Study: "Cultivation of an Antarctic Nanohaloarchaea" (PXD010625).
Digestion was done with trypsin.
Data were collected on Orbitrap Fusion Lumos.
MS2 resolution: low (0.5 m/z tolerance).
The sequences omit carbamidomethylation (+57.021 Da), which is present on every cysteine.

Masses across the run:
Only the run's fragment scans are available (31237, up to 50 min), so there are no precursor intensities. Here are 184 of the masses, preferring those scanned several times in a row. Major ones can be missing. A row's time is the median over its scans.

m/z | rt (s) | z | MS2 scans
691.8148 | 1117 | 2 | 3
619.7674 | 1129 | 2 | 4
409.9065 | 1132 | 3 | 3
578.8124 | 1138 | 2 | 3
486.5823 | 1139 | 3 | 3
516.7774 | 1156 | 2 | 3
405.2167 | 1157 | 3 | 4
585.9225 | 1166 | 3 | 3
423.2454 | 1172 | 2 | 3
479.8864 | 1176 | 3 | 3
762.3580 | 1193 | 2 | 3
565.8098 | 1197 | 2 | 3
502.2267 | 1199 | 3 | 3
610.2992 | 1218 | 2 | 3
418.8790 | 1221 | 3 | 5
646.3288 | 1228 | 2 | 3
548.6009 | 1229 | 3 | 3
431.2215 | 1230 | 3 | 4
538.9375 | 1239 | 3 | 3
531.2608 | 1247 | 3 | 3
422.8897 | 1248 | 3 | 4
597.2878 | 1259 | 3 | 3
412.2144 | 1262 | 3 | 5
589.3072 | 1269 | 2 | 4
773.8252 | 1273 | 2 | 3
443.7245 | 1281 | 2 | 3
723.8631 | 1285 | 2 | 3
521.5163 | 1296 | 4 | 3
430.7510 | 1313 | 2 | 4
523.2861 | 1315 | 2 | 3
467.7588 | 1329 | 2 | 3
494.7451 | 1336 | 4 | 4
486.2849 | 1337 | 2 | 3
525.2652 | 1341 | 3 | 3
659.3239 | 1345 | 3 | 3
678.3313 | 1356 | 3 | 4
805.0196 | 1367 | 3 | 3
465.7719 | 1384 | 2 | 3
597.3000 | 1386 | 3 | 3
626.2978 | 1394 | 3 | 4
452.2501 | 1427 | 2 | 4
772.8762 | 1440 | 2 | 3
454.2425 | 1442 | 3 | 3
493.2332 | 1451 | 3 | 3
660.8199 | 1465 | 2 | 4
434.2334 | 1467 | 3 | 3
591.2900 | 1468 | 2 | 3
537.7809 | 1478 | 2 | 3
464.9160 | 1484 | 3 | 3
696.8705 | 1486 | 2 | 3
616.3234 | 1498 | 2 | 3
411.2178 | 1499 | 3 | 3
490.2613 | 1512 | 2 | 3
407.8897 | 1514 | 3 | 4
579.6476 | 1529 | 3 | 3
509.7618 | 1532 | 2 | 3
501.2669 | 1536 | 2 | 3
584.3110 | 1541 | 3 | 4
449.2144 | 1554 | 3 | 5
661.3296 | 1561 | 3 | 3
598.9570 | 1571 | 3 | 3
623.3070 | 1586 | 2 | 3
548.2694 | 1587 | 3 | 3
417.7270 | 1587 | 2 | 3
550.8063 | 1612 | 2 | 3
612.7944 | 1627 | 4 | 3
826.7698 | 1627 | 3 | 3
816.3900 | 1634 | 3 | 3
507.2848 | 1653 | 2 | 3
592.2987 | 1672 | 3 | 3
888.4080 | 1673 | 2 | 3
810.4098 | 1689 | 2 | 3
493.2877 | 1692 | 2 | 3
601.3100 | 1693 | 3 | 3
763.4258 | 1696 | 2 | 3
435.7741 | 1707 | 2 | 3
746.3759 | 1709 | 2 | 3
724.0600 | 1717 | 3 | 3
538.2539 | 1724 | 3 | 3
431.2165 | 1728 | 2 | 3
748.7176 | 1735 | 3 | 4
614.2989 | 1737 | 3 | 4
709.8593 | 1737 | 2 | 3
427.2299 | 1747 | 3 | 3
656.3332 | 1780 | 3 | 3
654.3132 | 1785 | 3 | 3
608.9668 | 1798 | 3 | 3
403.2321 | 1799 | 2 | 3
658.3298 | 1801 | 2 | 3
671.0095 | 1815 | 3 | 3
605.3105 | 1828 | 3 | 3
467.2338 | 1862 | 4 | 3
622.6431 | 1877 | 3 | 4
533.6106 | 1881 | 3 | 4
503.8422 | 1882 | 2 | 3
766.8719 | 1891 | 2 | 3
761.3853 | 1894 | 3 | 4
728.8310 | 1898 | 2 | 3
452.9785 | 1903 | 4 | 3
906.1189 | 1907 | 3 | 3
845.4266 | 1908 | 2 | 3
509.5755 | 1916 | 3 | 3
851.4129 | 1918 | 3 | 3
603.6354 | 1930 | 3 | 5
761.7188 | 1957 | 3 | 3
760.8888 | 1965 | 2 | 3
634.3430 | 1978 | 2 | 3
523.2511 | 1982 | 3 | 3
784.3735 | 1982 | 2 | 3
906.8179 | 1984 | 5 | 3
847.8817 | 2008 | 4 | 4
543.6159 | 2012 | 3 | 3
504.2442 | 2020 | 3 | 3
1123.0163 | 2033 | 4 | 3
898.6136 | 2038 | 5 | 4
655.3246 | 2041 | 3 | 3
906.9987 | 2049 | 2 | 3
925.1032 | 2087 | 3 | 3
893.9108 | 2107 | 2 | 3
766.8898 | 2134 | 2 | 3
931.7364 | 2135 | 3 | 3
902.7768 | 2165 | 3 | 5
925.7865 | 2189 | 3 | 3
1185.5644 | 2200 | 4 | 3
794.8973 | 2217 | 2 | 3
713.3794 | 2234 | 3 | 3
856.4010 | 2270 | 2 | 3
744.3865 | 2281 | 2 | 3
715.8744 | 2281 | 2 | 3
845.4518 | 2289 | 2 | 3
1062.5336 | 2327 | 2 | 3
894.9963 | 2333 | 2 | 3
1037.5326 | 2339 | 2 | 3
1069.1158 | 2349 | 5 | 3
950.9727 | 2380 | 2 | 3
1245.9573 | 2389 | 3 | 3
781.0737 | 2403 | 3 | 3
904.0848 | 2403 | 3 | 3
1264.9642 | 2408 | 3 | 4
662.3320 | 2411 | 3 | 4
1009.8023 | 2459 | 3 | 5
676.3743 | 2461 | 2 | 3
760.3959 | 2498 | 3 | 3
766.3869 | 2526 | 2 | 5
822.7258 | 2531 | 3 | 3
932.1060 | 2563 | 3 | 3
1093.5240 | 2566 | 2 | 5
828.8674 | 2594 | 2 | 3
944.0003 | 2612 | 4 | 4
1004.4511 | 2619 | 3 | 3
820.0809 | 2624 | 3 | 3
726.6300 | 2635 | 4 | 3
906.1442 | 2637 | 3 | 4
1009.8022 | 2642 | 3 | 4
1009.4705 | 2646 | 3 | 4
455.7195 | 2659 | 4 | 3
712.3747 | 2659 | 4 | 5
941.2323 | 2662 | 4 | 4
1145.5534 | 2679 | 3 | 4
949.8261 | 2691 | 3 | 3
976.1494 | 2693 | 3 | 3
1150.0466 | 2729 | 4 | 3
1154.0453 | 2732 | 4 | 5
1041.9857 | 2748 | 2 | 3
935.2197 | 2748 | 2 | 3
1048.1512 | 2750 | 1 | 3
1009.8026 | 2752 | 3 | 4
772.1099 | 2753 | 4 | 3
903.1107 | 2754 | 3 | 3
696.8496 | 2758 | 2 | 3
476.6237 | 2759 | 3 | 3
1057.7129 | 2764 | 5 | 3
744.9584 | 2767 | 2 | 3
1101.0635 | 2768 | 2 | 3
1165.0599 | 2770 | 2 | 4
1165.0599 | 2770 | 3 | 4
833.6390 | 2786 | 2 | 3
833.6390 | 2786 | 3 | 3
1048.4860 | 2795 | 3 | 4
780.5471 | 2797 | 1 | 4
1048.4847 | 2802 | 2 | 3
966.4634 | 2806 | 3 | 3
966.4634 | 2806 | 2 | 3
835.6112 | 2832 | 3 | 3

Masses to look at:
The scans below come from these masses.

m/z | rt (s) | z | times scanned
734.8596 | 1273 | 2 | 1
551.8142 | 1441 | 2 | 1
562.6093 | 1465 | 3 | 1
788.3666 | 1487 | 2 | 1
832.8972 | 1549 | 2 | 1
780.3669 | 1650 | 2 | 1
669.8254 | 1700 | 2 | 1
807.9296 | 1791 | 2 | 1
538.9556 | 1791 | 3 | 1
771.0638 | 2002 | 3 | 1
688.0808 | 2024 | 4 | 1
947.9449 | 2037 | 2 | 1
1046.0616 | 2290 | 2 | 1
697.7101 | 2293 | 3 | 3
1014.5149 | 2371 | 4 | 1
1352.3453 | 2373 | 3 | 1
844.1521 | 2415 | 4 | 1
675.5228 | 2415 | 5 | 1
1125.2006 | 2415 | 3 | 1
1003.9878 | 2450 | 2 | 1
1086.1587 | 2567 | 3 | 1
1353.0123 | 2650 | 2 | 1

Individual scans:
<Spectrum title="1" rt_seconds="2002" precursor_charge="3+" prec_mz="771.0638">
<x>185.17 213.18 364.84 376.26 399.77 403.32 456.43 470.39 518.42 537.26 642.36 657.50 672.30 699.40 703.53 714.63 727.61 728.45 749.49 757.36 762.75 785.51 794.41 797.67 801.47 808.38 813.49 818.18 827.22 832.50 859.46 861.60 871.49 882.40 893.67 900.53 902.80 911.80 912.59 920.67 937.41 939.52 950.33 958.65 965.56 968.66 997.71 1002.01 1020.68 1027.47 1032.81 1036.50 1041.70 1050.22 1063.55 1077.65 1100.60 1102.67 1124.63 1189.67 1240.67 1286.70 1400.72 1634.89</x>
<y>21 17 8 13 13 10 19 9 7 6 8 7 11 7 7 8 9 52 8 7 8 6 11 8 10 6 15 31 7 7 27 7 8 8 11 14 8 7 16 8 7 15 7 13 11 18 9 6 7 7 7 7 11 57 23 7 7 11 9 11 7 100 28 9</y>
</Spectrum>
Labelled peaks:
m/z 403.32: y3 +EVR
m/z 518.42: y4 +D
m/z 728.45: y6 +PL
m/z 364.84: y6(2+)
m/z 859.46: y7 +M
m/z 958.65: y8 +V
m/z 1102.67: y10 +GS
m/z 1189.67: y11 +S
m/z 1286.70: y12 +P
m/z 1400.72: y13 +N
m/z 1634.89: y15 +PH
m/z 818.18: y15(2+)
m/z 861.60: y16(2+) +S
m/z 968.66: y18(2+) +LT
m/z 1050.22: y19(2+) +Y
m/z 213.18: b2 +IV
m/z 376.26: b3 +Y
m/z 456.43: b8(2+)
m/z 185.17: a2
Hits:
1) IVYLTSPHNPSGSVMPLDEVR - 99%

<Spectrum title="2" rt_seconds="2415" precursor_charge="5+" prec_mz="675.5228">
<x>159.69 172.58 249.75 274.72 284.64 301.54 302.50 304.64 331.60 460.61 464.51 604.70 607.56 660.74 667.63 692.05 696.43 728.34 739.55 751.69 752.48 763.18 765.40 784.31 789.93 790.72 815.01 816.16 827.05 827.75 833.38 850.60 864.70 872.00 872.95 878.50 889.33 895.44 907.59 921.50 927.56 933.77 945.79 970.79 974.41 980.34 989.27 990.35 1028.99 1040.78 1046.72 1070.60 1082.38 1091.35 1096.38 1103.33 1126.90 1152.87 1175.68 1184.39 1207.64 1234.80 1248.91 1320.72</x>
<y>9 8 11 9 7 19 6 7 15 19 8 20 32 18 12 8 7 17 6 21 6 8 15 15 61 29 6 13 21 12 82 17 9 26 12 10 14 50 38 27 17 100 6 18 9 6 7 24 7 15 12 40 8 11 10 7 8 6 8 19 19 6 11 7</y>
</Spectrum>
Labelled peaks:
m/z 331.60: y3 +GVR
m/z 460.61: y4 +E
m/z 607.56: y5 +F
m/z 304.64: y5(2+)
m/z 850.60: y8 +SGV
m/z 907.59: y9 +G
m/z 1070.60: y10 +Y
m/z 1207.64: y11 +H
m/z 604.70: y11(2+)
m/z 1320.72: y12 +L
m/z 696.43: y13(2+) +A
m/z 872.00: y16(2+) +LTH
m/z 921.50: y17(2+) +V
m/z 990.35: y18(2+) +H
m/z 660.74: y18(3+)
m/z 1040.78: y19(2+) +T
m/z 1091.35: y20(2+) +T
m/z 1126.90: y21(2+) +A
m/z 751.69: y21(3+)
m/z 1184.39: y22(2+) +D
m/z 789.93: y22(3+)
m/z 1248.91: y23(2+) +E
m/z 464.51: b4
m/z 878.50: b7 +LDW
m/z 1152.87: b20(2+)
m/z 1082.38: y20-H2O(2+)
Hits:
1) NGEYLDWEDATTHVLTHALHYGSGVFEGVR - 99%

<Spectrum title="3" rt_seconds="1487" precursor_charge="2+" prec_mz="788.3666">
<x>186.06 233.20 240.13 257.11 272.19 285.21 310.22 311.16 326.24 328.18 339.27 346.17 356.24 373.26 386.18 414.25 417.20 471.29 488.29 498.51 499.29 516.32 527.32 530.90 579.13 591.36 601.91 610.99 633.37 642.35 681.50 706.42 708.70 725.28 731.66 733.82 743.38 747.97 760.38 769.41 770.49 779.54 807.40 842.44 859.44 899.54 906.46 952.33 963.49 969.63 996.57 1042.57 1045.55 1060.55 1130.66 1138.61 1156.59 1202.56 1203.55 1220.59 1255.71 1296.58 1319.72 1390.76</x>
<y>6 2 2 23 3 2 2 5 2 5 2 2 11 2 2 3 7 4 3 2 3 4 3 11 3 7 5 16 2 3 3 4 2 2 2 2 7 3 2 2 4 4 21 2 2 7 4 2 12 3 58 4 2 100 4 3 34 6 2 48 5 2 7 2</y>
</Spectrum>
Labelled peaks:
m/z 272.19: y2 +PR
m/z 591.36: y5 +TAM(ox)
m/z 706.42: y6 +D
m/z 807.40: y7 +T
m/z 906.46: y8 +V
m/z 963.49: y9 +G
m/z 1060.55: y10 +P
m/z 530.90: y10(2+)
m/z 1220.59: y11 +C
m/z 610.99: y11(2+)
m/z 1319.72: y12 +V
m/z 1390.76: y13 +A
m/z 186.06: b2 +AN
m/z 257.11: b3 +A
m/z 356.24: b4 +V
m/z 516.32: b5 +C
m/z 769.41: b8 +PGV
m/z 1042.57: y10-H2O
m/z 1202.56: y11-H2O
m/z 240.13: b3-NH3
m/z 339.27: b4-NH3
m/z 499.29: b5-NH3
m/z 328.18: a4
m/z 488.29: a5
m/z 642.35: a7
m/z 842.44: a9
m/z 779.54: precursor-H2O(2+)
Hits:
1) ANAVCPGVTDTAM(ox)PR - 99%

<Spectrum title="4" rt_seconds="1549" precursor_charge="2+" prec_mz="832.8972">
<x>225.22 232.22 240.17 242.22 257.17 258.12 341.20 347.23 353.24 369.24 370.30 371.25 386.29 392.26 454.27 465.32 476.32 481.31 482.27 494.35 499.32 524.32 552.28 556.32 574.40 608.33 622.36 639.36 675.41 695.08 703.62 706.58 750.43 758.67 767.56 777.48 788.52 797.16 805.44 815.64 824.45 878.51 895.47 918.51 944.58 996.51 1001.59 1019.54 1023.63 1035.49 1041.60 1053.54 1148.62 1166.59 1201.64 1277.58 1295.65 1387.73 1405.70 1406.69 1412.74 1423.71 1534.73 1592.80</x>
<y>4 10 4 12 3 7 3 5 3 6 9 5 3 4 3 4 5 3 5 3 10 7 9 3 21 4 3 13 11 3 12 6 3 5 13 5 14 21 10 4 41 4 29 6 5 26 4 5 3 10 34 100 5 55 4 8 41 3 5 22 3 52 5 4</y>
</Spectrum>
Labelled peaks:
m/z 232.22: y2 +GR
m/z 347.23: y3 +D
m/z 476.32: y4 +E
m/z 639.36: y5 +Y
m/z 824.45: y7 +GQ
m/z 895.47: y8 +A
m/z 996.51: y9 +T
m/z 1053.54: y10 +G
m/z 1166.59: y11 +L
m/z 1295.65: y12 +E
m/z 1423.71: y13 +Q
m/z 242.22: b2 +IQ
m/z 370.30: b3 +Q
m/z 499.32: b4 +E
m/z 622.36: y5-NH3
m/z 750.43: y6-NH3
m/z 878.51: y8-NH3
m/z 1035.49: y10-H2O
m/z 1148.62: y11-H2O
m/z 1277.58: y12-H2O
m/z 1406.69: y13-NH3
m/z 703.62: y13-H2O(2+)
m/z 1534.73: y14-NH3
m/z 225.22: b2-NH3
m/z 353.24: b3-NH3
m/z 481.31: b4-H2O
m/z 482.27: b4-NH3
m/z 767.56: y14-H2O(2+) or y6
Hits:
1) IQQELGTAGQYEDGR - 99%

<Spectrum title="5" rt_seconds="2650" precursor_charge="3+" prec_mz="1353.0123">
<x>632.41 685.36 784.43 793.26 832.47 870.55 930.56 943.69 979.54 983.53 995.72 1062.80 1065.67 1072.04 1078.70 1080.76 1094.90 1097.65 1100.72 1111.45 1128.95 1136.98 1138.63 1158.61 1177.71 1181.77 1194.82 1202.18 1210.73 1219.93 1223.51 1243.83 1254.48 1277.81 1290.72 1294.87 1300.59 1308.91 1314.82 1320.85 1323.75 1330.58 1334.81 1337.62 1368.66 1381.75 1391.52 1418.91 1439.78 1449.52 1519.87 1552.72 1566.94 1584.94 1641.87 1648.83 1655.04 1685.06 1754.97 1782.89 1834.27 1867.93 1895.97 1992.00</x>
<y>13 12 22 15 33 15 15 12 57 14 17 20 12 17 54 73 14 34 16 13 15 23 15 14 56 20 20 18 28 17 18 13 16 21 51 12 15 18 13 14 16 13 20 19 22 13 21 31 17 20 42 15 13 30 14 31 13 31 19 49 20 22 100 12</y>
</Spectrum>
Labelled peaks:
m/z 632.41: y6
m/z 832.47: y8 +AE
m/z 979.54: y9 +F
m/z 1078.70: y10 +V
m/z 1177.71: y11 +V
m/z 1290.72: y12 +I
m/z 1418.91: y13 +Q
m/z 1519.87: y14 +T
m/z 1648.83: y15 +E
m/z 1992.00: y19
m/z 1080.76: y21(2+) +PA
m/z 1062.80: y30(3+)
m/z 870.55: b8
m/z 1368.66: b12
m/z 793.26: b14(2+) +ES
m/z 1782.89: b16 +VV
m/z 1895.97: b17 +L
m/z 1439.78: b27(2+)
m/z 1449.52: y28-H2O(2+)
Hits:
1) DLDLNDPSNRIDESVVLPAGTGQETQIVVFAEGETAVR at M+2 - 90%

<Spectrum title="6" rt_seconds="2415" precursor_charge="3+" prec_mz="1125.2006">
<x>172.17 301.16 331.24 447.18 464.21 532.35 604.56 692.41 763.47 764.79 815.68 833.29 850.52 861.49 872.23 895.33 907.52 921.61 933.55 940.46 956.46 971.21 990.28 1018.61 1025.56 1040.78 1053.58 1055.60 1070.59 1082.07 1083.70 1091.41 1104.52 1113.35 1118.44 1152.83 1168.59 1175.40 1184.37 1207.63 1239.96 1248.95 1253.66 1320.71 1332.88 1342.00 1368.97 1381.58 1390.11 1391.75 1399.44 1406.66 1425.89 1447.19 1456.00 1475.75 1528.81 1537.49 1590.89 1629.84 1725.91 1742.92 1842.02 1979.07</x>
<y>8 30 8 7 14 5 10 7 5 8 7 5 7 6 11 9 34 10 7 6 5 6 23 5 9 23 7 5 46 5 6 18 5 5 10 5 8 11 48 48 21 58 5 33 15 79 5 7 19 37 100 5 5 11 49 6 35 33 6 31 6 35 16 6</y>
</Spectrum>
Same neutral mass as scan 2, at another charge and at about the same time. Recurring here: scan 2's y12, y16(2+), y17(2+), y18(2+), y19(2+), y20(2+), y22(2+) and y23(2+).
Labelled peaks:
m/z 331.24: y3 +GVR
m/z 763.47: y7
m/z 850.52: y8 +S
m/z 907.52: y9 +G
m/z 1070.59: y10 +Y
m/z 1207.63: y11 +H
m/z 604.56: y11(2+)
m/z 1320.71: y12 +L
m/z 1391.75: y13 +A
m/z 1528.81: y14 +H
m/z 764.79: y14(2+)
m/z 1629.84: y15 +T
m/z 815.68: y15(2+)
m/z 1742.92: y16 +L
m/z 872.23: y16(2+)
m/z 1842.02: y17 +V
m/z 921.61: y17(2+)
m/z 1979.07: y18 +H
m/z 990.28: y18(2+)
m/z 1040.78: y19(2+) +T
m/z 1091.41: y20(2+) +T
m/z 1184.37: y22(2+) +DA
m/z 1248.95: y23(2+) +E
m/z 1342.00: y24(2+) +W
m/z 1399.44: y25(2+) +D
m/z 1456.00: y26(2+) +L
m/z 1537.49: y27(2+) +Y
m/z 1025.56: y27(3+)
m/z 172.17: b2 +NG
m/z 301.16: b3 +E
m/z 464.21: b4 +Y
m/z 692.41: b6 +LD
m/z 1152.83: b20(2+)
m/z 1053.58: y10-NH3
m/z 1725.91: y16-NH3
m/z 1082.07: y20-H2O(2+)
m/z 1332.88: y24-H2O(2+)
m/z 1390.11: y25-H2O(2+)
m/z 447.18: b4-NH3
m/z 861.49: b7-NH3
m/z 1104.52: b9-H2O
m/z 1018.61: b18-H2O(2+)
m/z 1253.66: b22-H2O(2+)
m/z 1175.40: y22-H2O(2+) or b10-H2O
m/z 1239.96: y23-H2O(2+) or y23-NH3(2+)
m/z 1447.19: y26-NH3(2+) or y26-H2O(2+)
Hits:
1) NGEYLDWEDATTHVLTHALHYGSGVFEGVR - 99%

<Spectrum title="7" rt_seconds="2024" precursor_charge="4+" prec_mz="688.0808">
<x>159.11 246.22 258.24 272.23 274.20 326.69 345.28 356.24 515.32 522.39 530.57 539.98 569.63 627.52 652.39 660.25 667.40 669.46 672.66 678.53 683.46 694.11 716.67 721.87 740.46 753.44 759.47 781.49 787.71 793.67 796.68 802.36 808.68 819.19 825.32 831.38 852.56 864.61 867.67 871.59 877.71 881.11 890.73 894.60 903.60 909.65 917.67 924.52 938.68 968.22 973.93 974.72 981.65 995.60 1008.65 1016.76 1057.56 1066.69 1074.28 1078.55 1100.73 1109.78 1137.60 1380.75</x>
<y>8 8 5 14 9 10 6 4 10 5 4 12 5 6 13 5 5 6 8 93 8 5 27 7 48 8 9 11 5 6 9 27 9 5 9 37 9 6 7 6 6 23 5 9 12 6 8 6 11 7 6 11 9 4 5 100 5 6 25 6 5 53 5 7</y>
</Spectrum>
Labelled peaks:
m/z 272.23: y2 +PR
m/z 515.32: y5 +GGE
m/z 652.39: y6 +H
m/z 326.69: y6(2+)
m/z 781.49: y7 +E
m/z 894.60: y8 +L
m/z 1057.56: y9 +Y
m/z 903.60: y16(2+)
m/z 968.22: y17(2+) +E
m/z 1016.76: y18(2+) +P
m/z 1074.28: y19(2+) +D
m/z 716.67: y19(3+)
m/z 1109.78: y20(2+) +A
m/z 740.46: y20(3+)
m/z 802.36: y21(3+) +W
m/z 831.38: y22(3+) +S
m/z 258.24: b3 +TGV
m/z 345.28: b4 +S
m/z 1100.73: y20-H2O(2+)
m/z 683.46: precursor-H2O(4+)
Hits:
1) TGVSWADPEASRLGTYYLEHGGEPR at M+1 - 99%

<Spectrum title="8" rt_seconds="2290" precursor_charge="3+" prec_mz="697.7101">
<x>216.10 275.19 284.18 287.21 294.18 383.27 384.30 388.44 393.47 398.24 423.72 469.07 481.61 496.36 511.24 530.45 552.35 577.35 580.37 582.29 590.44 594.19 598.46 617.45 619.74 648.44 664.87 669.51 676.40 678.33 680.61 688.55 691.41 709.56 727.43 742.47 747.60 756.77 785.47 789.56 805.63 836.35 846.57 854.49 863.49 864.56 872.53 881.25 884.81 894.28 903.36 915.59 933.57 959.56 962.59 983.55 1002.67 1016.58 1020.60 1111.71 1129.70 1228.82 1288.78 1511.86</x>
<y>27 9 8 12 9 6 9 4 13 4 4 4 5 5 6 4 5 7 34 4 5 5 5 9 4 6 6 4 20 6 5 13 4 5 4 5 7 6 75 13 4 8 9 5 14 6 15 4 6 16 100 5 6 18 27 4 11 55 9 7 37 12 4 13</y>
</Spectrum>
Labelled peaks:
m/z 275.19: y3 +AGK
m/z 388.44: y4 +I
m/z 530.45: y6 +AA
m/z 617.45: y7 +S
m/z 688.55: y8 +A
m/z 785.47: y9 +P
m/z 393.47: y9(2+)
m/z 872.53: y10 +S
m/z 959.56: y11 +S
m/z 1016.58: y12 +G
m/z 1129.70: y13 +L
m/z 1228.82: y14 +V
m/z 1511.86: y16 +PW
m/z 903.36: y19(2+) +PPV
m/z 1002.67: y22(2+) +GAA
m/z 216.10: b3 +SGA
m/z 287.21: b4 +A
m/z 384.30: b5 +P
m/z 580.37: b7 +PV
m/z 863.49: b9 +PW
m/z 962.59: b10 +V
m/z 1111.71: y13-H2O
m/z 747.60: y16-H2O(2+)
m/z 894.28: y19-H2O(2+)
m/z 1288.78: b14-H2O
m/z 552.35: a7
m/z 864.56: b9 M+1
Hits:
1) SGAAPPVPWVLGSSPASAAIAGK - 99%

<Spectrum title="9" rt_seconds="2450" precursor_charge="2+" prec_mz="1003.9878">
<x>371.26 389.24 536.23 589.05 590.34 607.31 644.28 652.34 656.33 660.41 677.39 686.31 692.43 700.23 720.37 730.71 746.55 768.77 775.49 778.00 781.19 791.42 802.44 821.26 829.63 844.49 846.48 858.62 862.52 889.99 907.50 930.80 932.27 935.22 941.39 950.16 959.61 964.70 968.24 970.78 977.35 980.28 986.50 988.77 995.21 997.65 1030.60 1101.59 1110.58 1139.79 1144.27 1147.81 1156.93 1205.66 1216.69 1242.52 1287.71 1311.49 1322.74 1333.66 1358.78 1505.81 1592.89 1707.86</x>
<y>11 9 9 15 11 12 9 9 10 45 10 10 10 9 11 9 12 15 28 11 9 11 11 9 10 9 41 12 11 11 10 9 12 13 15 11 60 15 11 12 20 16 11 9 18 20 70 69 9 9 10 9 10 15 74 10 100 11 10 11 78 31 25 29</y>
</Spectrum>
Labelled peaks:
m/z 389.24: y3 +TIR
m/z 660.41: y6 +AEA
m/z 775.49: y7 +D
m/z 846.48: y8 +A
m/z 959.61: y9 +L
m/z 1030.60: y10 +A
m/z 1101.59: y11 +A
m/z 1216.69: y12 +D
m/z 1287.71: y13 +A
m/z 644.28: y13(2+)
m/z 1358.78: y14 +A
m/z 1505.81: y15 +F
m/z 1592.89: y16 +S
m/z 1707.86: y17 +D
m/z 720.37: b7
m/z 791.42: b8 +A
m/z 977.35: b10 +DA
m/z 371.26: y3-H2O
m/z 692.43: a7
m/z 995.21: precursor-H2O(2+)
Hits:
1) DAIDSFAADAALADAEATIR - 99%

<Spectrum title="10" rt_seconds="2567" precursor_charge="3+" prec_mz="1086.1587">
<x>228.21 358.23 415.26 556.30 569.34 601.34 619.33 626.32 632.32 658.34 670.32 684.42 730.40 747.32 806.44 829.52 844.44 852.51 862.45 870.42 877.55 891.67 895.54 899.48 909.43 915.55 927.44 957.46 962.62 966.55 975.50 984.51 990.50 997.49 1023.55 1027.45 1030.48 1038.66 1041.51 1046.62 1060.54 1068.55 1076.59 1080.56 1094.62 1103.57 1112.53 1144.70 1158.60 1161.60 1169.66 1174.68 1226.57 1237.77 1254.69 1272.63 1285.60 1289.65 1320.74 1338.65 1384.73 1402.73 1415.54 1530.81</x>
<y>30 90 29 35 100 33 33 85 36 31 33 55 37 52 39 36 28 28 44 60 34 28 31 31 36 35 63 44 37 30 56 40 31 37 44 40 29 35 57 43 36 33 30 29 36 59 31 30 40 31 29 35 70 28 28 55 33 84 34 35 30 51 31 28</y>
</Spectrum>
Labelled peaks:
m/z 358.23: y5
m/z 415.26: y6 +G
m/z 569.34: y8 +PG
m/z 626.32: y9 +G
m/z 870.42: y11 +PM(ox)
m/z 927.44: y12 +G
m/z 984.51: y13 +G
m/z 1041.51: y14 +G
m/z 1112.53: y15 +A
m/z 1169.66: y16 +G
m/z 1226.57: y17 +G
m/z 228.21: b2 +VQ
m/z 632.32: b5 +EQF
m/z 747.32: b6 +D
m/z 862.45: b7 +D
m/z 975.50: b8 +L
m/z 1103.57: b9 +Q
m/z 1289.65: b11 +GE
m/z 1402.73: b12 +L
m/z 1530.81: b13 +Q
m/z 852.51: y11-H2O
m/z 909.43: y12-H2O
m/z 966.55: y13-H2O
m/z 844.44: b7-H2O
m/z 957.46: b8-H2O
m/z 1080.56: precursor-H2O(3+)
Hits:
1) VQEQFDDLQGELQQMLQGGAGGGPM(ox)GPGGPGAGG - 98%

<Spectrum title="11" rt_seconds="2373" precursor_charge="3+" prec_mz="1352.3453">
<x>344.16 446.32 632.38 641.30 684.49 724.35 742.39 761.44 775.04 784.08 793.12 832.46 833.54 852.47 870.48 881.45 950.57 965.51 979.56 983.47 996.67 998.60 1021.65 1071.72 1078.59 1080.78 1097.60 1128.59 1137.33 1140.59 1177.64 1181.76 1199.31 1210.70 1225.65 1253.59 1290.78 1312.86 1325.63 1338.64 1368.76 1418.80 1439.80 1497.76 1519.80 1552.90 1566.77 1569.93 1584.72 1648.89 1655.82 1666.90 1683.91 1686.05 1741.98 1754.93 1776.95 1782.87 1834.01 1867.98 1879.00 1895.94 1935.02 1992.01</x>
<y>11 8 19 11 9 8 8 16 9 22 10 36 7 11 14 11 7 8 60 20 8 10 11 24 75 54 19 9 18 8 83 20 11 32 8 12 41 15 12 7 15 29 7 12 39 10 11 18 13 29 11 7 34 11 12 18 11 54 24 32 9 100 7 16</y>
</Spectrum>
Labelled peaks:
m/z 446.32: y4
m/z 632.38: y6 +GE
m/z 761.44: y7 +E
m/z 832.46: y8 +A
m/z 979.56: y9 +F
m/z 1078.59: y10 +V
m/z 1177.64: y11 +V
m/z 1290.78: y12 +I
m/z 1418.80: y13 +Q
m/z 1519.80: y14 +T
m/z 1648.89: y15 +E
m/z 1776.95: y16 +Q
m/z 1834.01: y17 +G
m/z 1935.02: y18 +T
m/z 1992.01: y19 +G
m/z 996.67: y19(2+)
m/z 1080.78: y21(2+) +PA
m/z 1137.33: y22(2+) +L
m/z 344.16: b3 +DLD
m/z 870.48: b8
m/z 1140.59: b10 +NR
m/z 1253.59: b11 +I
m/z 1368.76: b12 +D
m/z 1497.76: b13 +E
m/z 1584.72: b14 +S
m/z 793.12: b14(2+)
m/z 1683.91: b15 +V
m/z 1782.87: b16 +V
m/z 1895.94: b17 +L
m/z 1439.80: b27(2+)
m/z 1071.72: y21-H2O(2+)
m/z 852.47: b8-H2O
m/z 1566.77: b14-H2O
m/z 1666.90: b15-NH3
m/z 1879.00: b17-NH3
m/z 1225.65: a11
m/z 1655.82: a15
m/z 1754.93: a16
m/z 1867.98: a17
m/z 833.54: y8 M+1
Hits:
1) DLDLNDPSNRIDESVVLPAGTGQETQIVVFAEGETAVR - 98%

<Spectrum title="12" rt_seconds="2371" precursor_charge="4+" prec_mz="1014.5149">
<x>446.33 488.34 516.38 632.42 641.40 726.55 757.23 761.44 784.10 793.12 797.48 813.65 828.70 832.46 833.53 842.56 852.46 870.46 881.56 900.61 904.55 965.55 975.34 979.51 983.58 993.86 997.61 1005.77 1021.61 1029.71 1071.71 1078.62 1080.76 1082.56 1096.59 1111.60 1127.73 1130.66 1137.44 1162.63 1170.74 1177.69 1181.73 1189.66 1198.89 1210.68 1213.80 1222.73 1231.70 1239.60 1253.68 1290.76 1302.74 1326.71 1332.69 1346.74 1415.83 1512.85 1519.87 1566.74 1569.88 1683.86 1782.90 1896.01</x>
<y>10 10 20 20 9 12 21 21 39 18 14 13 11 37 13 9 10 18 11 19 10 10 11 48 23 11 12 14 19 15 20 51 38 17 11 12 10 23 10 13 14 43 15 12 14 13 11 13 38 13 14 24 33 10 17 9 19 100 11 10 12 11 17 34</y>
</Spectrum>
Same neutral mass as scan 11, in a different charge state and at about the same time. Shared peaks include that scan's y8, y9, y10, y11, y12, y14, y21(2+) and y22(2+).
Labelled peaks:
m/z 446.33: y4
m/z 632.42: y6 +GE
m/z 761.44: y7 +E
m/z 832.46: y8 +A
m/z 979.51: y9 +F
m/z 1078.62: y10 +V
m/z 1177.69: y11 +V
m/z 1290.76: y12 +I
m/z 1519.87: y14 +TQ
m/z 1080.76: y21(2+)
m/z 1137.44: y22(2+) +L
m/z 1162.63: y33(3+)
m/z 870.46: b8
m/z 1253.68: b11 +NRI
m/z 793.12: b14(2+) +DES
m/z 1683.86: b15 +V
m/z 842.56: b15(2+)
m/z 1782.90: b16 +V
m/z 1896.01: b17 +L
m/z 1111.60: b21(2+)
m/z 1071.71: y21-H2O(2+)
m/z 852.46: b8-H2O
m/z 1566.74: b14-H2O
m/z 784.10: b14-H2O(2+)
m/z 833.53: y8 M+1
Hits:
1) DLDLNDPSNRIDESVVLPAGTGQETQIVVFAEGETAVR - 90%

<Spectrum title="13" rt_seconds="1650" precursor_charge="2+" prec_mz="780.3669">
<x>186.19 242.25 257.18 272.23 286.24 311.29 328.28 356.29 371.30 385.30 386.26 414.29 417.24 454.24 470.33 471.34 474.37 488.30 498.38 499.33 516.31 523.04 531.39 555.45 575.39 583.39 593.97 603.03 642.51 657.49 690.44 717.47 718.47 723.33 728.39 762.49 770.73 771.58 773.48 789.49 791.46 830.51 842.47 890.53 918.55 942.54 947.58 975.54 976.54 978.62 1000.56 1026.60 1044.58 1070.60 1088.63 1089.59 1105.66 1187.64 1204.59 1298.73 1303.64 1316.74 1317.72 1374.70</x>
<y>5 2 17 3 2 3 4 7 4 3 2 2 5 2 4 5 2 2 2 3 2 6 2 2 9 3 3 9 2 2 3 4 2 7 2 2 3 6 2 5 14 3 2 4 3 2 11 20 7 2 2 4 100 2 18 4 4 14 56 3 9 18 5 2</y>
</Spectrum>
Against scan 3, this peptide measures about 16.00 Da lighter. Shared peaks include scan 3's b2, b3, b4, b5 and y2. Shifted by that mass: scan 3's y5 to 575.39, y6 to 690.44, y7 to 791.46, y8 to 890.53, y9 to 947.58.
Labelled peaks:
m/z 272.23: y2 +PR
m/z 474.37: y4 +AM
m/z 575.39: y5 +T
m/z 690.44: y6 +D
m/z 791.46: y7 +T
m/z 890.53: y8 +V
m/z 947.58: y9 +G
m/z 1044.58: y10 +P
m/z 523.04: y10(2+)
m/z 1204.59: y11 +C
m/z 603.03: y11(2+)
m/z 1303.64: y12 +V
m/z 1374.70: y13 +A
m/z 186.19: b2 +AN
m/z 257.18: b3 +A
m/z 356.29: b4 +V
m/z 516.31: b5 +C
m/z 385.30: y3-H2O
m/z 773.48: y7-H2O
m/z 1026.60: y10-H2O
m/z 1187.64: y11-NH3
m/z 498.38: b5-H2O
m/z 499.33: b5-NH3
m/z 328.28: a4
m/z 488.30: a5
m/z 842.47: a9
m/z 771.58: precursor-H2O(2+)
Hits:
1) ANAVCPGVTDTAMPR - 99%

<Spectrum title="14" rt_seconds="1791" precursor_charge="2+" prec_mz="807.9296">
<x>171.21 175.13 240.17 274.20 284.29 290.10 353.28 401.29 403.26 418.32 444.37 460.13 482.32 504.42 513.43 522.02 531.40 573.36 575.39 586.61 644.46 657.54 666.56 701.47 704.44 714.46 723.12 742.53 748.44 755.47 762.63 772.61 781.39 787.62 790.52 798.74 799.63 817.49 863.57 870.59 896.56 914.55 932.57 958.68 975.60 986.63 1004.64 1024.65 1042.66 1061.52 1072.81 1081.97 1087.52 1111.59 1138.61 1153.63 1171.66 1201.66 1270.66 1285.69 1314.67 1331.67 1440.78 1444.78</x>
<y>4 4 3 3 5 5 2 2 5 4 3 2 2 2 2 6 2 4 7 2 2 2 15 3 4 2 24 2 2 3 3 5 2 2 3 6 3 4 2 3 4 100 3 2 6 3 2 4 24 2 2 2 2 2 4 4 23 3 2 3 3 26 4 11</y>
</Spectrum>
Labelled peaks:
m/z 175.13: y1 +R
m/z 290.10: y2 +D
m/z 403.26: y3 +L
m/z 504.42: y4 +T
m/z 575.39: y5 +A
m/z 704.44: y6 +E
m/z 817.49: y7 +L
m/z 914.55: y8 +P
m/z 1042.66: y9 +K
m/z 522.02: y9(2+)
m/z 1171.66: y10 +E
m/z 1331.67: y11 +C
m/z 666.56: y11(2+)
m/z 1444.78: y12 +L
m/z 723.12: y12(2+)
m/z 772.61: y13(2+) +V
m/z 171.21: b2 +AV
m/z 284.29: b3 +L
m/z 444.37: b4 +C
m/z 573.36: b5 +E
m/z 701.47: b6 +K
m/z 1111.59: b10
m/z 1440.78: b13 +TLD
m/z 896.56: y8-H2O
m/z 1024.65: y9-H2O
m/z 1153.63: y10-H2O
m/z 1314.67: y11-NH3
m/z 781.39: b7-NH3
Hits:
1) AVLCEKPLEATLDR - 99%

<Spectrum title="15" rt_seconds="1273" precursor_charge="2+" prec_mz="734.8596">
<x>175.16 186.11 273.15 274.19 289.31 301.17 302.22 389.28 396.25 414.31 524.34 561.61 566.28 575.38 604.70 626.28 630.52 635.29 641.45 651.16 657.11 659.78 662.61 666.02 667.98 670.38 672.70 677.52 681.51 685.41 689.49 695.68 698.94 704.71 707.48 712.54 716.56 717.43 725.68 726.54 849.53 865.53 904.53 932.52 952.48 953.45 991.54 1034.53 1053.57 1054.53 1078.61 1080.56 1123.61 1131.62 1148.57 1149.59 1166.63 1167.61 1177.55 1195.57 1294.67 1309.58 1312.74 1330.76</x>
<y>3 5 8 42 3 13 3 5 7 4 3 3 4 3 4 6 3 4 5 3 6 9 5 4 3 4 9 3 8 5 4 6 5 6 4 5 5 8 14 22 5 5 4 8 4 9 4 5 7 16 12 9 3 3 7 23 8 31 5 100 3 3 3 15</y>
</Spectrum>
Labelled peaks: -
Hits: no reliable match

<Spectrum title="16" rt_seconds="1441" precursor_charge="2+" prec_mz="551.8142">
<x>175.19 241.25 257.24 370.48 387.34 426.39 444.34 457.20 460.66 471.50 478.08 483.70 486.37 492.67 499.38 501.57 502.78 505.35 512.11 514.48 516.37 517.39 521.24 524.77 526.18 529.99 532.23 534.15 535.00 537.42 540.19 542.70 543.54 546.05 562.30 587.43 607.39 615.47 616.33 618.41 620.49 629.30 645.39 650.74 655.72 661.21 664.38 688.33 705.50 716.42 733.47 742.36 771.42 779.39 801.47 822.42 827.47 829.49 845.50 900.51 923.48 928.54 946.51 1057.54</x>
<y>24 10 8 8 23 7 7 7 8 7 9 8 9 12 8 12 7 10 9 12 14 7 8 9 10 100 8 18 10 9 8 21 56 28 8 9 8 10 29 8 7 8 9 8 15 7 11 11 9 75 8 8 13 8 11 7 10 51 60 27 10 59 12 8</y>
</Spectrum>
Labelled peaks:
m/z 175.19: y1 +R
m/z 516.37: y4 +EIV
m/z 615.47: y5 +V
m/z 845.50: y7 +ET
m/z 501.57: y8(2+) +R
m/z 587.43: b5
m/z 829.49: b7 +EI
m/z 928.54: b8 +V
m/z 257.24: y2-NH3
m/z 499.38: y4-NH3
m/z 827.47: y7-H2O
m/z 241.25: b2-NH3
m/z 801.47: a7
m/z 387.34: y3 or b3
m/z 716.42: y6 or b6
Hits:
1) TRETVEIVR - 99%

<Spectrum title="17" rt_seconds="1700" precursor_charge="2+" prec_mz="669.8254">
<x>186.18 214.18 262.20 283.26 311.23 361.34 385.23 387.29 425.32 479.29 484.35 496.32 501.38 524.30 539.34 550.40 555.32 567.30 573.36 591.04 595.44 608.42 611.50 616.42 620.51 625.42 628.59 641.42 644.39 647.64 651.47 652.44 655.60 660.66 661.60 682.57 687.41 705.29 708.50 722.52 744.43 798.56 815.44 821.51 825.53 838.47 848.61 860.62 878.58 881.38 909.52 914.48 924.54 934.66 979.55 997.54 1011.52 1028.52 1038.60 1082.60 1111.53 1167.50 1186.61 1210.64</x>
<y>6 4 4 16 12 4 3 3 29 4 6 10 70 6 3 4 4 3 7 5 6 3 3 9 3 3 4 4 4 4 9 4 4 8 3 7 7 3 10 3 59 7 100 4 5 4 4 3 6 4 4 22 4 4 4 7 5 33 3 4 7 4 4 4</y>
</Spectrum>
Labelled peaks:
m/z 501.38: y4
m/z 616.42: y5 +D
m/z 687.41: y6 +A
m/z 744.43: y7 +G
m/z 815.44: y8 +A
m/z 914.48: y9 +V
m/z 1028.52: y10 +N
m/z 311.23: b2 +YF
m/z 425.32: b3 +N
m/z 524.30: b4 +V
m/z 595.44: b5 +A
m/z 838.47: b8 +GAD
m/z 387.29: y3-NH3
m/z 484.35: y4-NH3
m/z 1011.52: y10-NH3
m/z 283.26: a2
m/z 496.32: a4
m/z 567.30: a5
m/z 660.66: precursor-H2O(2+)
Hits:
1) YFNVAGADPQTR - 99%

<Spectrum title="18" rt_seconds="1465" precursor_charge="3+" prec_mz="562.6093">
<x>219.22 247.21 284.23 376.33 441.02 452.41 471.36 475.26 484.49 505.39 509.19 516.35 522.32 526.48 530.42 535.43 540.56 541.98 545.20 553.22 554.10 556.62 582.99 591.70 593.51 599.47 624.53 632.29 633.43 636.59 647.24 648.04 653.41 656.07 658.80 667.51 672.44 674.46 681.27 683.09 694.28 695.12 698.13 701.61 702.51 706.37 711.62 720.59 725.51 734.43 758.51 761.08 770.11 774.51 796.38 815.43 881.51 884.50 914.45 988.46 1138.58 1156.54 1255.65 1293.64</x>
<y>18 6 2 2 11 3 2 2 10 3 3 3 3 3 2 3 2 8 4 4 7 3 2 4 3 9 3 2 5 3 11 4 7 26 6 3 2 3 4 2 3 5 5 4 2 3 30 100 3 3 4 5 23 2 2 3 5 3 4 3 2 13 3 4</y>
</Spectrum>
Labelled peaks:
m/z 284.23: y2 +HK
m/z 452.41: y4 +PA
m/z 553.22: y5 +T
m/z 484.49: y8(2+) +ERE
m/z 541.98: y9(2+) +D
m/z 599.47: y10(2+) +D
m/z 656.07: y11(2+) +I
m/z 720.59: y12(2+) +E
m/z 770.11: y13(2+) +V
m/z 247.21: b2 +FV
m/z 376.33: b3 +E
m/z 711.62: y12-H2O(2+)
m/z 219.22: a2
m/z 647.24: y11-H2O(2+) or y11-NH3(2+)
Hits:
1) FVEIDDERETPAHK - 99%

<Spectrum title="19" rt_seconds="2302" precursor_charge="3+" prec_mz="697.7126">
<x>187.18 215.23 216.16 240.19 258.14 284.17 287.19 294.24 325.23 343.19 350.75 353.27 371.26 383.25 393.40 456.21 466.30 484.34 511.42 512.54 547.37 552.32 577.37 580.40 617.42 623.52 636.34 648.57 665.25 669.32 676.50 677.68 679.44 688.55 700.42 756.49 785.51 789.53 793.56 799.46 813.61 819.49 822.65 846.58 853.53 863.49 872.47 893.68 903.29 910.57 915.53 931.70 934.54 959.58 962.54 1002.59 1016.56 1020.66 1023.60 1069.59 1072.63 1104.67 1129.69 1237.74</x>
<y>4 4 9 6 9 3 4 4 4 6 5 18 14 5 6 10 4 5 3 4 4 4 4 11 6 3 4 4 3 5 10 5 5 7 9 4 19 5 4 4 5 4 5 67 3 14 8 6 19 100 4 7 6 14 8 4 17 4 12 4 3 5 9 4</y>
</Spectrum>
Same precursor as scan 8 and at about the same time. The peaks in common include that scan's y9, y9(2+), y10, y11, y12, y13, y19(2+) and y22(2+).
Labelled peaks:
m/z 617.42: y7
m/z 688.55: y8 +A
m/z 785.51: y9 +P
m/z 393.40: y9(2+)
m/z 872.47: y10 +S
m/z 959.58: y11 +S
m/z 1016.56: y12 +G
m/z 1129.69: y13 +L
m/z 756.49: y16(2+) +PWV
m/z 903.29: y19(2+) +PPV
m/z 1002.59: y22(2+) +GAA
m/z 216.16: b3 +SGA
m/z 287.19: b4 +A
m/z 580.40: b7 +PPV
m/z 863.49: b9 +PW
m/z 962.54: b10 +V
m/z 187.18: y2-NH3
m/z 258.14: y3-NH3
m/z 371.26: y4-NH3
m/z 552.32: a7
m/z 934.54: a10
Hits:
1) SGAAPPVPWVLGSSPASAAIAGK - 99%

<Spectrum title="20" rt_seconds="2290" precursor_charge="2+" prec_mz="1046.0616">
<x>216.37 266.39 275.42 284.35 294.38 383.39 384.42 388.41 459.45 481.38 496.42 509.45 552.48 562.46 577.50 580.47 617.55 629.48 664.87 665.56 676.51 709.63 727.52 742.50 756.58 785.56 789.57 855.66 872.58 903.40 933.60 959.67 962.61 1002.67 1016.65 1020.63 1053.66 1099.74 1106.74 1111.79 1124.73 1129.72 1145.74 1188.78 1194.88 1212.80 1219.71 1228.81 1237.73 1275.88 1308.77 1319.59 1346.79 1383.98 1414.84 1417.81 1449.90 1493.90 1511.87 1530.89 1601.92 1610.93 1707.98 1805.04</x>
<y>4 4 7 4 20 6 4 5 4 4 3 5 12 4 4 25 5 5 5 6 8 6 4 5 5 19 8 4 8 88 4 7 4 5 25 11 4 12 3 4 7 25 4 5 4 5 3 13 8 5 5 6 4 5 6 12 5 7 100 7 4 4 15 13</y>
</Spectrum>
The same neutral mass as scan 8, in a different charge state and at about the same time. Shared peaks include scan 8's y10, y11, y12, y13, y14, y16, y19(2+) and y22(2+).
Labelled peaks:
m/z 388.41: y4
m/z 459.45: y5 +A
m/z 617.55: y7 +SA
m/z 785.56: y9 +PA
m/z 872.58: y10 +S
m/z 959.67: y11 +S
m/z 1016.65: y12 +G
m/z 1129.72: y13 +L
m/z 1228.81: y14 +V
m/z 1414.84: y15 +W
m/z 1511.87: y16 +P
m/z 756.58: y16(2+)
m/z 1610.93: y17 +V
m/z 1707.98: y18 +P
m/z 1805.04: y19 +P
m/z 903.40: y19(2+)
m/z 1002.67: y22(2+) +GAA
m/z 481.38: b6
m/z 580.47: b7 +V
m/z 962.61: b10 +PWV
m/z 1219.71: b13 +LGS
m/z 1111.79: y13-H2O
m/z 1493.90: y16-H2O
m/z 562.46: b7-H2O
m/z 552.48: a7
Hits:
1) SGAAPPVPWVLGSSPASAAIAGK - 99%

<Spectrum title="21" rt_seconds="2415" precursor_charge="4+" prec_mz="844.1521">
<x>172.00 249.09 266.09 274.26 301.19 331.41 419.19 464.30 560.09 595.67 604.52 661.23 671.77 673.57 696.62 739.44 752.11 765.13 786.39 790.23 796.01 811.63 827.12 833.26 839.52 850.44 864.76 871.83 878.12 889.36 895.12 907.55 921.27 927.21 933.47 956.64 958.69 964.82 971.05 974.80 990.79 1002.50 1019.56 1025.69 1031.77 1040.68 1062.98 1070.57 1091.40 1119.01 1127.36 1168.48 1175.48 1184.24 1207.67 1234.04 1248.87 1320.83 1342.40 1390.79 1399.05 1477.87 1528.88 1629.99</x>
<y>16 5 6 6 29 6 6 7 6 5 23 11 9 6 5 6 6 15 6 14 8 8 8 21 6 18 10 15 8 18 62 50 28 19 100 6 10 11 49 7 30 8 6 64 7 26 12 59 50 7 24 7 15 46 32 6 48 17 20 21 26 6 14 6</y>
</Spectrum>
Same neutral mass as scan 6, in a different charge state and at about the same time. The peaks in common include that scan's y14, y14(2+), y15, y19(2+), y20(2+), y22(2+), y23(2+) and y25(2+).
Labelled peaks:
m/z 274.26: y2 +VR
m/z 331.41: y3 +G
m/z 907.55: y9
m/z 1070.57: y10 +Y
m/z 1207.67: y11 +H
m/z 604.52: y11(2+)
m/z 1320.83: y12 +L
m/z 661.23: y12(2+)
m/z 696.62: y13(2+) +A
m/z 1528.88: y14 +H
m/z 765.13: y14(2+)
m/z 1629.99: y15 +T
m/z 1040.68: y19(2+)
m/z 1091.40: y20(2+) +T
m/z 1184.24: y22(2+) +DA
m/z 1248.87: y23(2+) +E
m/z 895.12: y24(3+) +W
m/z 1399.05: y25(2+) +D
m/z 933.47: y25(3+)
m/z 971.05: y26(3+) +L
m/z 172.00: b2 +NG
m/z 301.19: b3 +E
m/z 464.30: b4 +Y
m/z 1234.04: b21(2+)
m/z 1031.77: y19-H2O(2+)
m/z 850.44: y8 or a7
m/z 1175.48: b10-H2O or y22-H2O(2+)
Hits:
1) NGEYLDWEDATTHVLTHALHYGSGVFEGVR - 99%

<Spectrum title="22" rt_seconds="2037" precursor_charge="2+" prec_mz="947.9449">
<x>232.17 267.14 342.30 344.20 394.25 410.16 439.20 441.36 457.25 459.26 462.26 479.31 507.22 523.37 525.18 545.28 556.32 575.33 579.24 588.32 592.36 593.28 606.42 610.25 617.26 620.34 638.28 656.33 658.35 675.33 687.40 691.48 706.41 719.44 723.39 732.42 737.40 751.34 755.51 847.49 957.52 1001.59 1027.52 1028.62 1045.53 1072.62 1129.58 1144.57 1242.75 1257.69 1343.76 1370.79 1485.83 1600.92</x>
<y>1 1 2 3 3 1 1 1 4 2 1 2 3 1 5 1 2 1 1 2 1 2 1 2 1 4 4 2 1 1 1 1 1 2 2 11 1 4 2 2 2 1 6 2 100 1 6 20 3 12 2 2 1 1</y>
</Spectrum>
Labelled peaks:
m/z 459.26: y4
m/z 588.32: y5 +E
m/z 675.33: y6 +S
m/z 732.42: y7 +G
m/z 847.49: y8 +D
m/z 1045.53: y10 +PT
m/z 1144.57: y11 +V
m/z 1257.69: y12 +L
m/z 525.18: b4
m/z 638.28: b5 +L
m/z 751.34: b6 +L
m/z 1027.52: y10-H2O
m/z 507.22: b4-H2O
m/z 610.25: a5
m/z 1028.62: y10-H2O M+1
Hits:
1) MYDDLLVPTDGSEAVNR - 99%

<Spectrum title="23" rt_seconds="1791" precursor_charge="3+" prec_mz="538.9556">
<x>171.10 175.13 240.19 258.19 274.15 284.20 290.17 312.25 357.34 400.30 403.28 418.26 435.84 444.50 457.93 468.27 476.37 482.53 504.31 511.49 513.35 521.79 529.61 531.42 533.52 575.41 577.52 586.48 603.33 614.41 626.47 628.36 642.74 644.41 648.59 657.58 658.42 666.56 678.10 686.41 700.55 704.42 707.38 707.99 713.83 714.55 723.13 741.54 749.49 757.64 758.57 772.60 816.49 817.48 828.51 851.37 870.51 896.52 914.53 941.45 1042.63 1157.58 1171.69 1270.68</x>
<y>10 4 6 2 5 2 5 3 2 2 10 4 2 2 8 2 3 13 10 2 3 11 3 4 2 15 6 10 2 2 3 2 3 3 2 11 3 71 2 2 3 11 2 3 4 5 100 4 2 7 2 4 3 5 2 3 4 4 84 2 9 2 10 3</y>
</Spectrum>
Same neutral mass as scan 14, at another charge and at about the same time. The peaks in common include scan 14's y7, y8, y9, y9(2+), y10, y11(2+), y12(2+) and y13(2+).
Labelled peaks:
m/z 175.13: y1 +R
m/z 290.17: y2 +D
m/z 403.28: y3 +L
m/z 504.31: y4 +T
m/z 575.41: y5 +A
m/z 704.42: y6 +E
m/z 817.48: y7 +L
m/z 914.53: y8 +P
m/z 457.93: y8(2+)
m/z 1042.63: y9 +K
m/z 521.79: y9(2+)
m/z 1171.69: y10 +E
m/z 586.48: y10(2+)
m/z 666.56: y11(2+) +C
m/z 723.13: y12(2+) +L
m/z 482.53: y12(3+)
m/z 772.60: y13(2+) +V
m/z 171.10: b2 +AV
m/z 284.20: b3 +L
m/z 686.41: y6-H2O
m/z 896.52: y8-H2O
m/z 657.58: y11-H2O(2+)
Hits:
1) AVLCEKPLEATLDR - 99%

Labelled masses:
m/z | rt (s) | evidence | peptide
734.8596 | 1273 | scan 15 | unknown
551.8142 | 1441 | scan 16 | TRETVEIVR
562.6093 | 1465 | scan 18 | FVEIDDERETPAHK
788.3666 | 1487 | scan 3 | ANAVCPGVTDTAM(ox)PR
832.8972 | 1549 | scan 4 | IQQELGTAGQYEDGR
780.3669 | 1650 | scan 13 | ANAVCPGVTDTAMPR
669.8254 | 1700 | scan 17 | YFNVAGADPQTR
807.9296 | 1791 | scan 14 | AVLCEKPLEATLDR
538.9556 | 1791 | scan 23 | AVLCEKPLEATLDR
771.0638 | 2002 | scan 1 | IVYLTSPHNPSGSVMPLDEVR
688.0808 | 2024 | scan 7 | TGVSWADPEASRLGTYYLEHGGEPR at M+1
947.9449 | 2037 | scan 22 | MYDDLLVPTDGSEAVNR
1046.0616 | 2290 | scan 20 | SGAAPPVPWVLGSSPASAAIAGK
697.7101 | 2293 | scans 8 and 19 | SGAAPPVPWVLGSSPASAAIAGK
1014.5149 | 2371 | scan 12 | DLDLNDPSNRIDESVVLPAGTGQETQIVVFAEGETAVR
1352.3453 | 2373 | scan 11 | DLDLNDPSNRIDESVVLPAGTGQETQIVVFAEGETAVR
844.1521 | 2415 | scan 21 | NGEYLDWEDATTHVLTHALHYGSGVFEGVR
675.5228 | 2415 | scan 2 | NGEYLDWEDATTHVLTHALHYGSGVFEGVR
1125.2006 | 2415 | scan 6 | NGEYLDWEDATTHVLTHALHYGSGVFEGVR
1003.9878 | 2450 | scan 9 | DAIDSFAADAALADAEATIR
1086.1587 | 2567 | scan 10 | VQEQFDDLQGELQQMLQGGAGGGPM(ox)GPGGPGAGG
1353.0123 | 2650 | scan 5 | DLDLNDPSNRIDESVVLPAGTGQETQIVVFAEGETAVR at M+2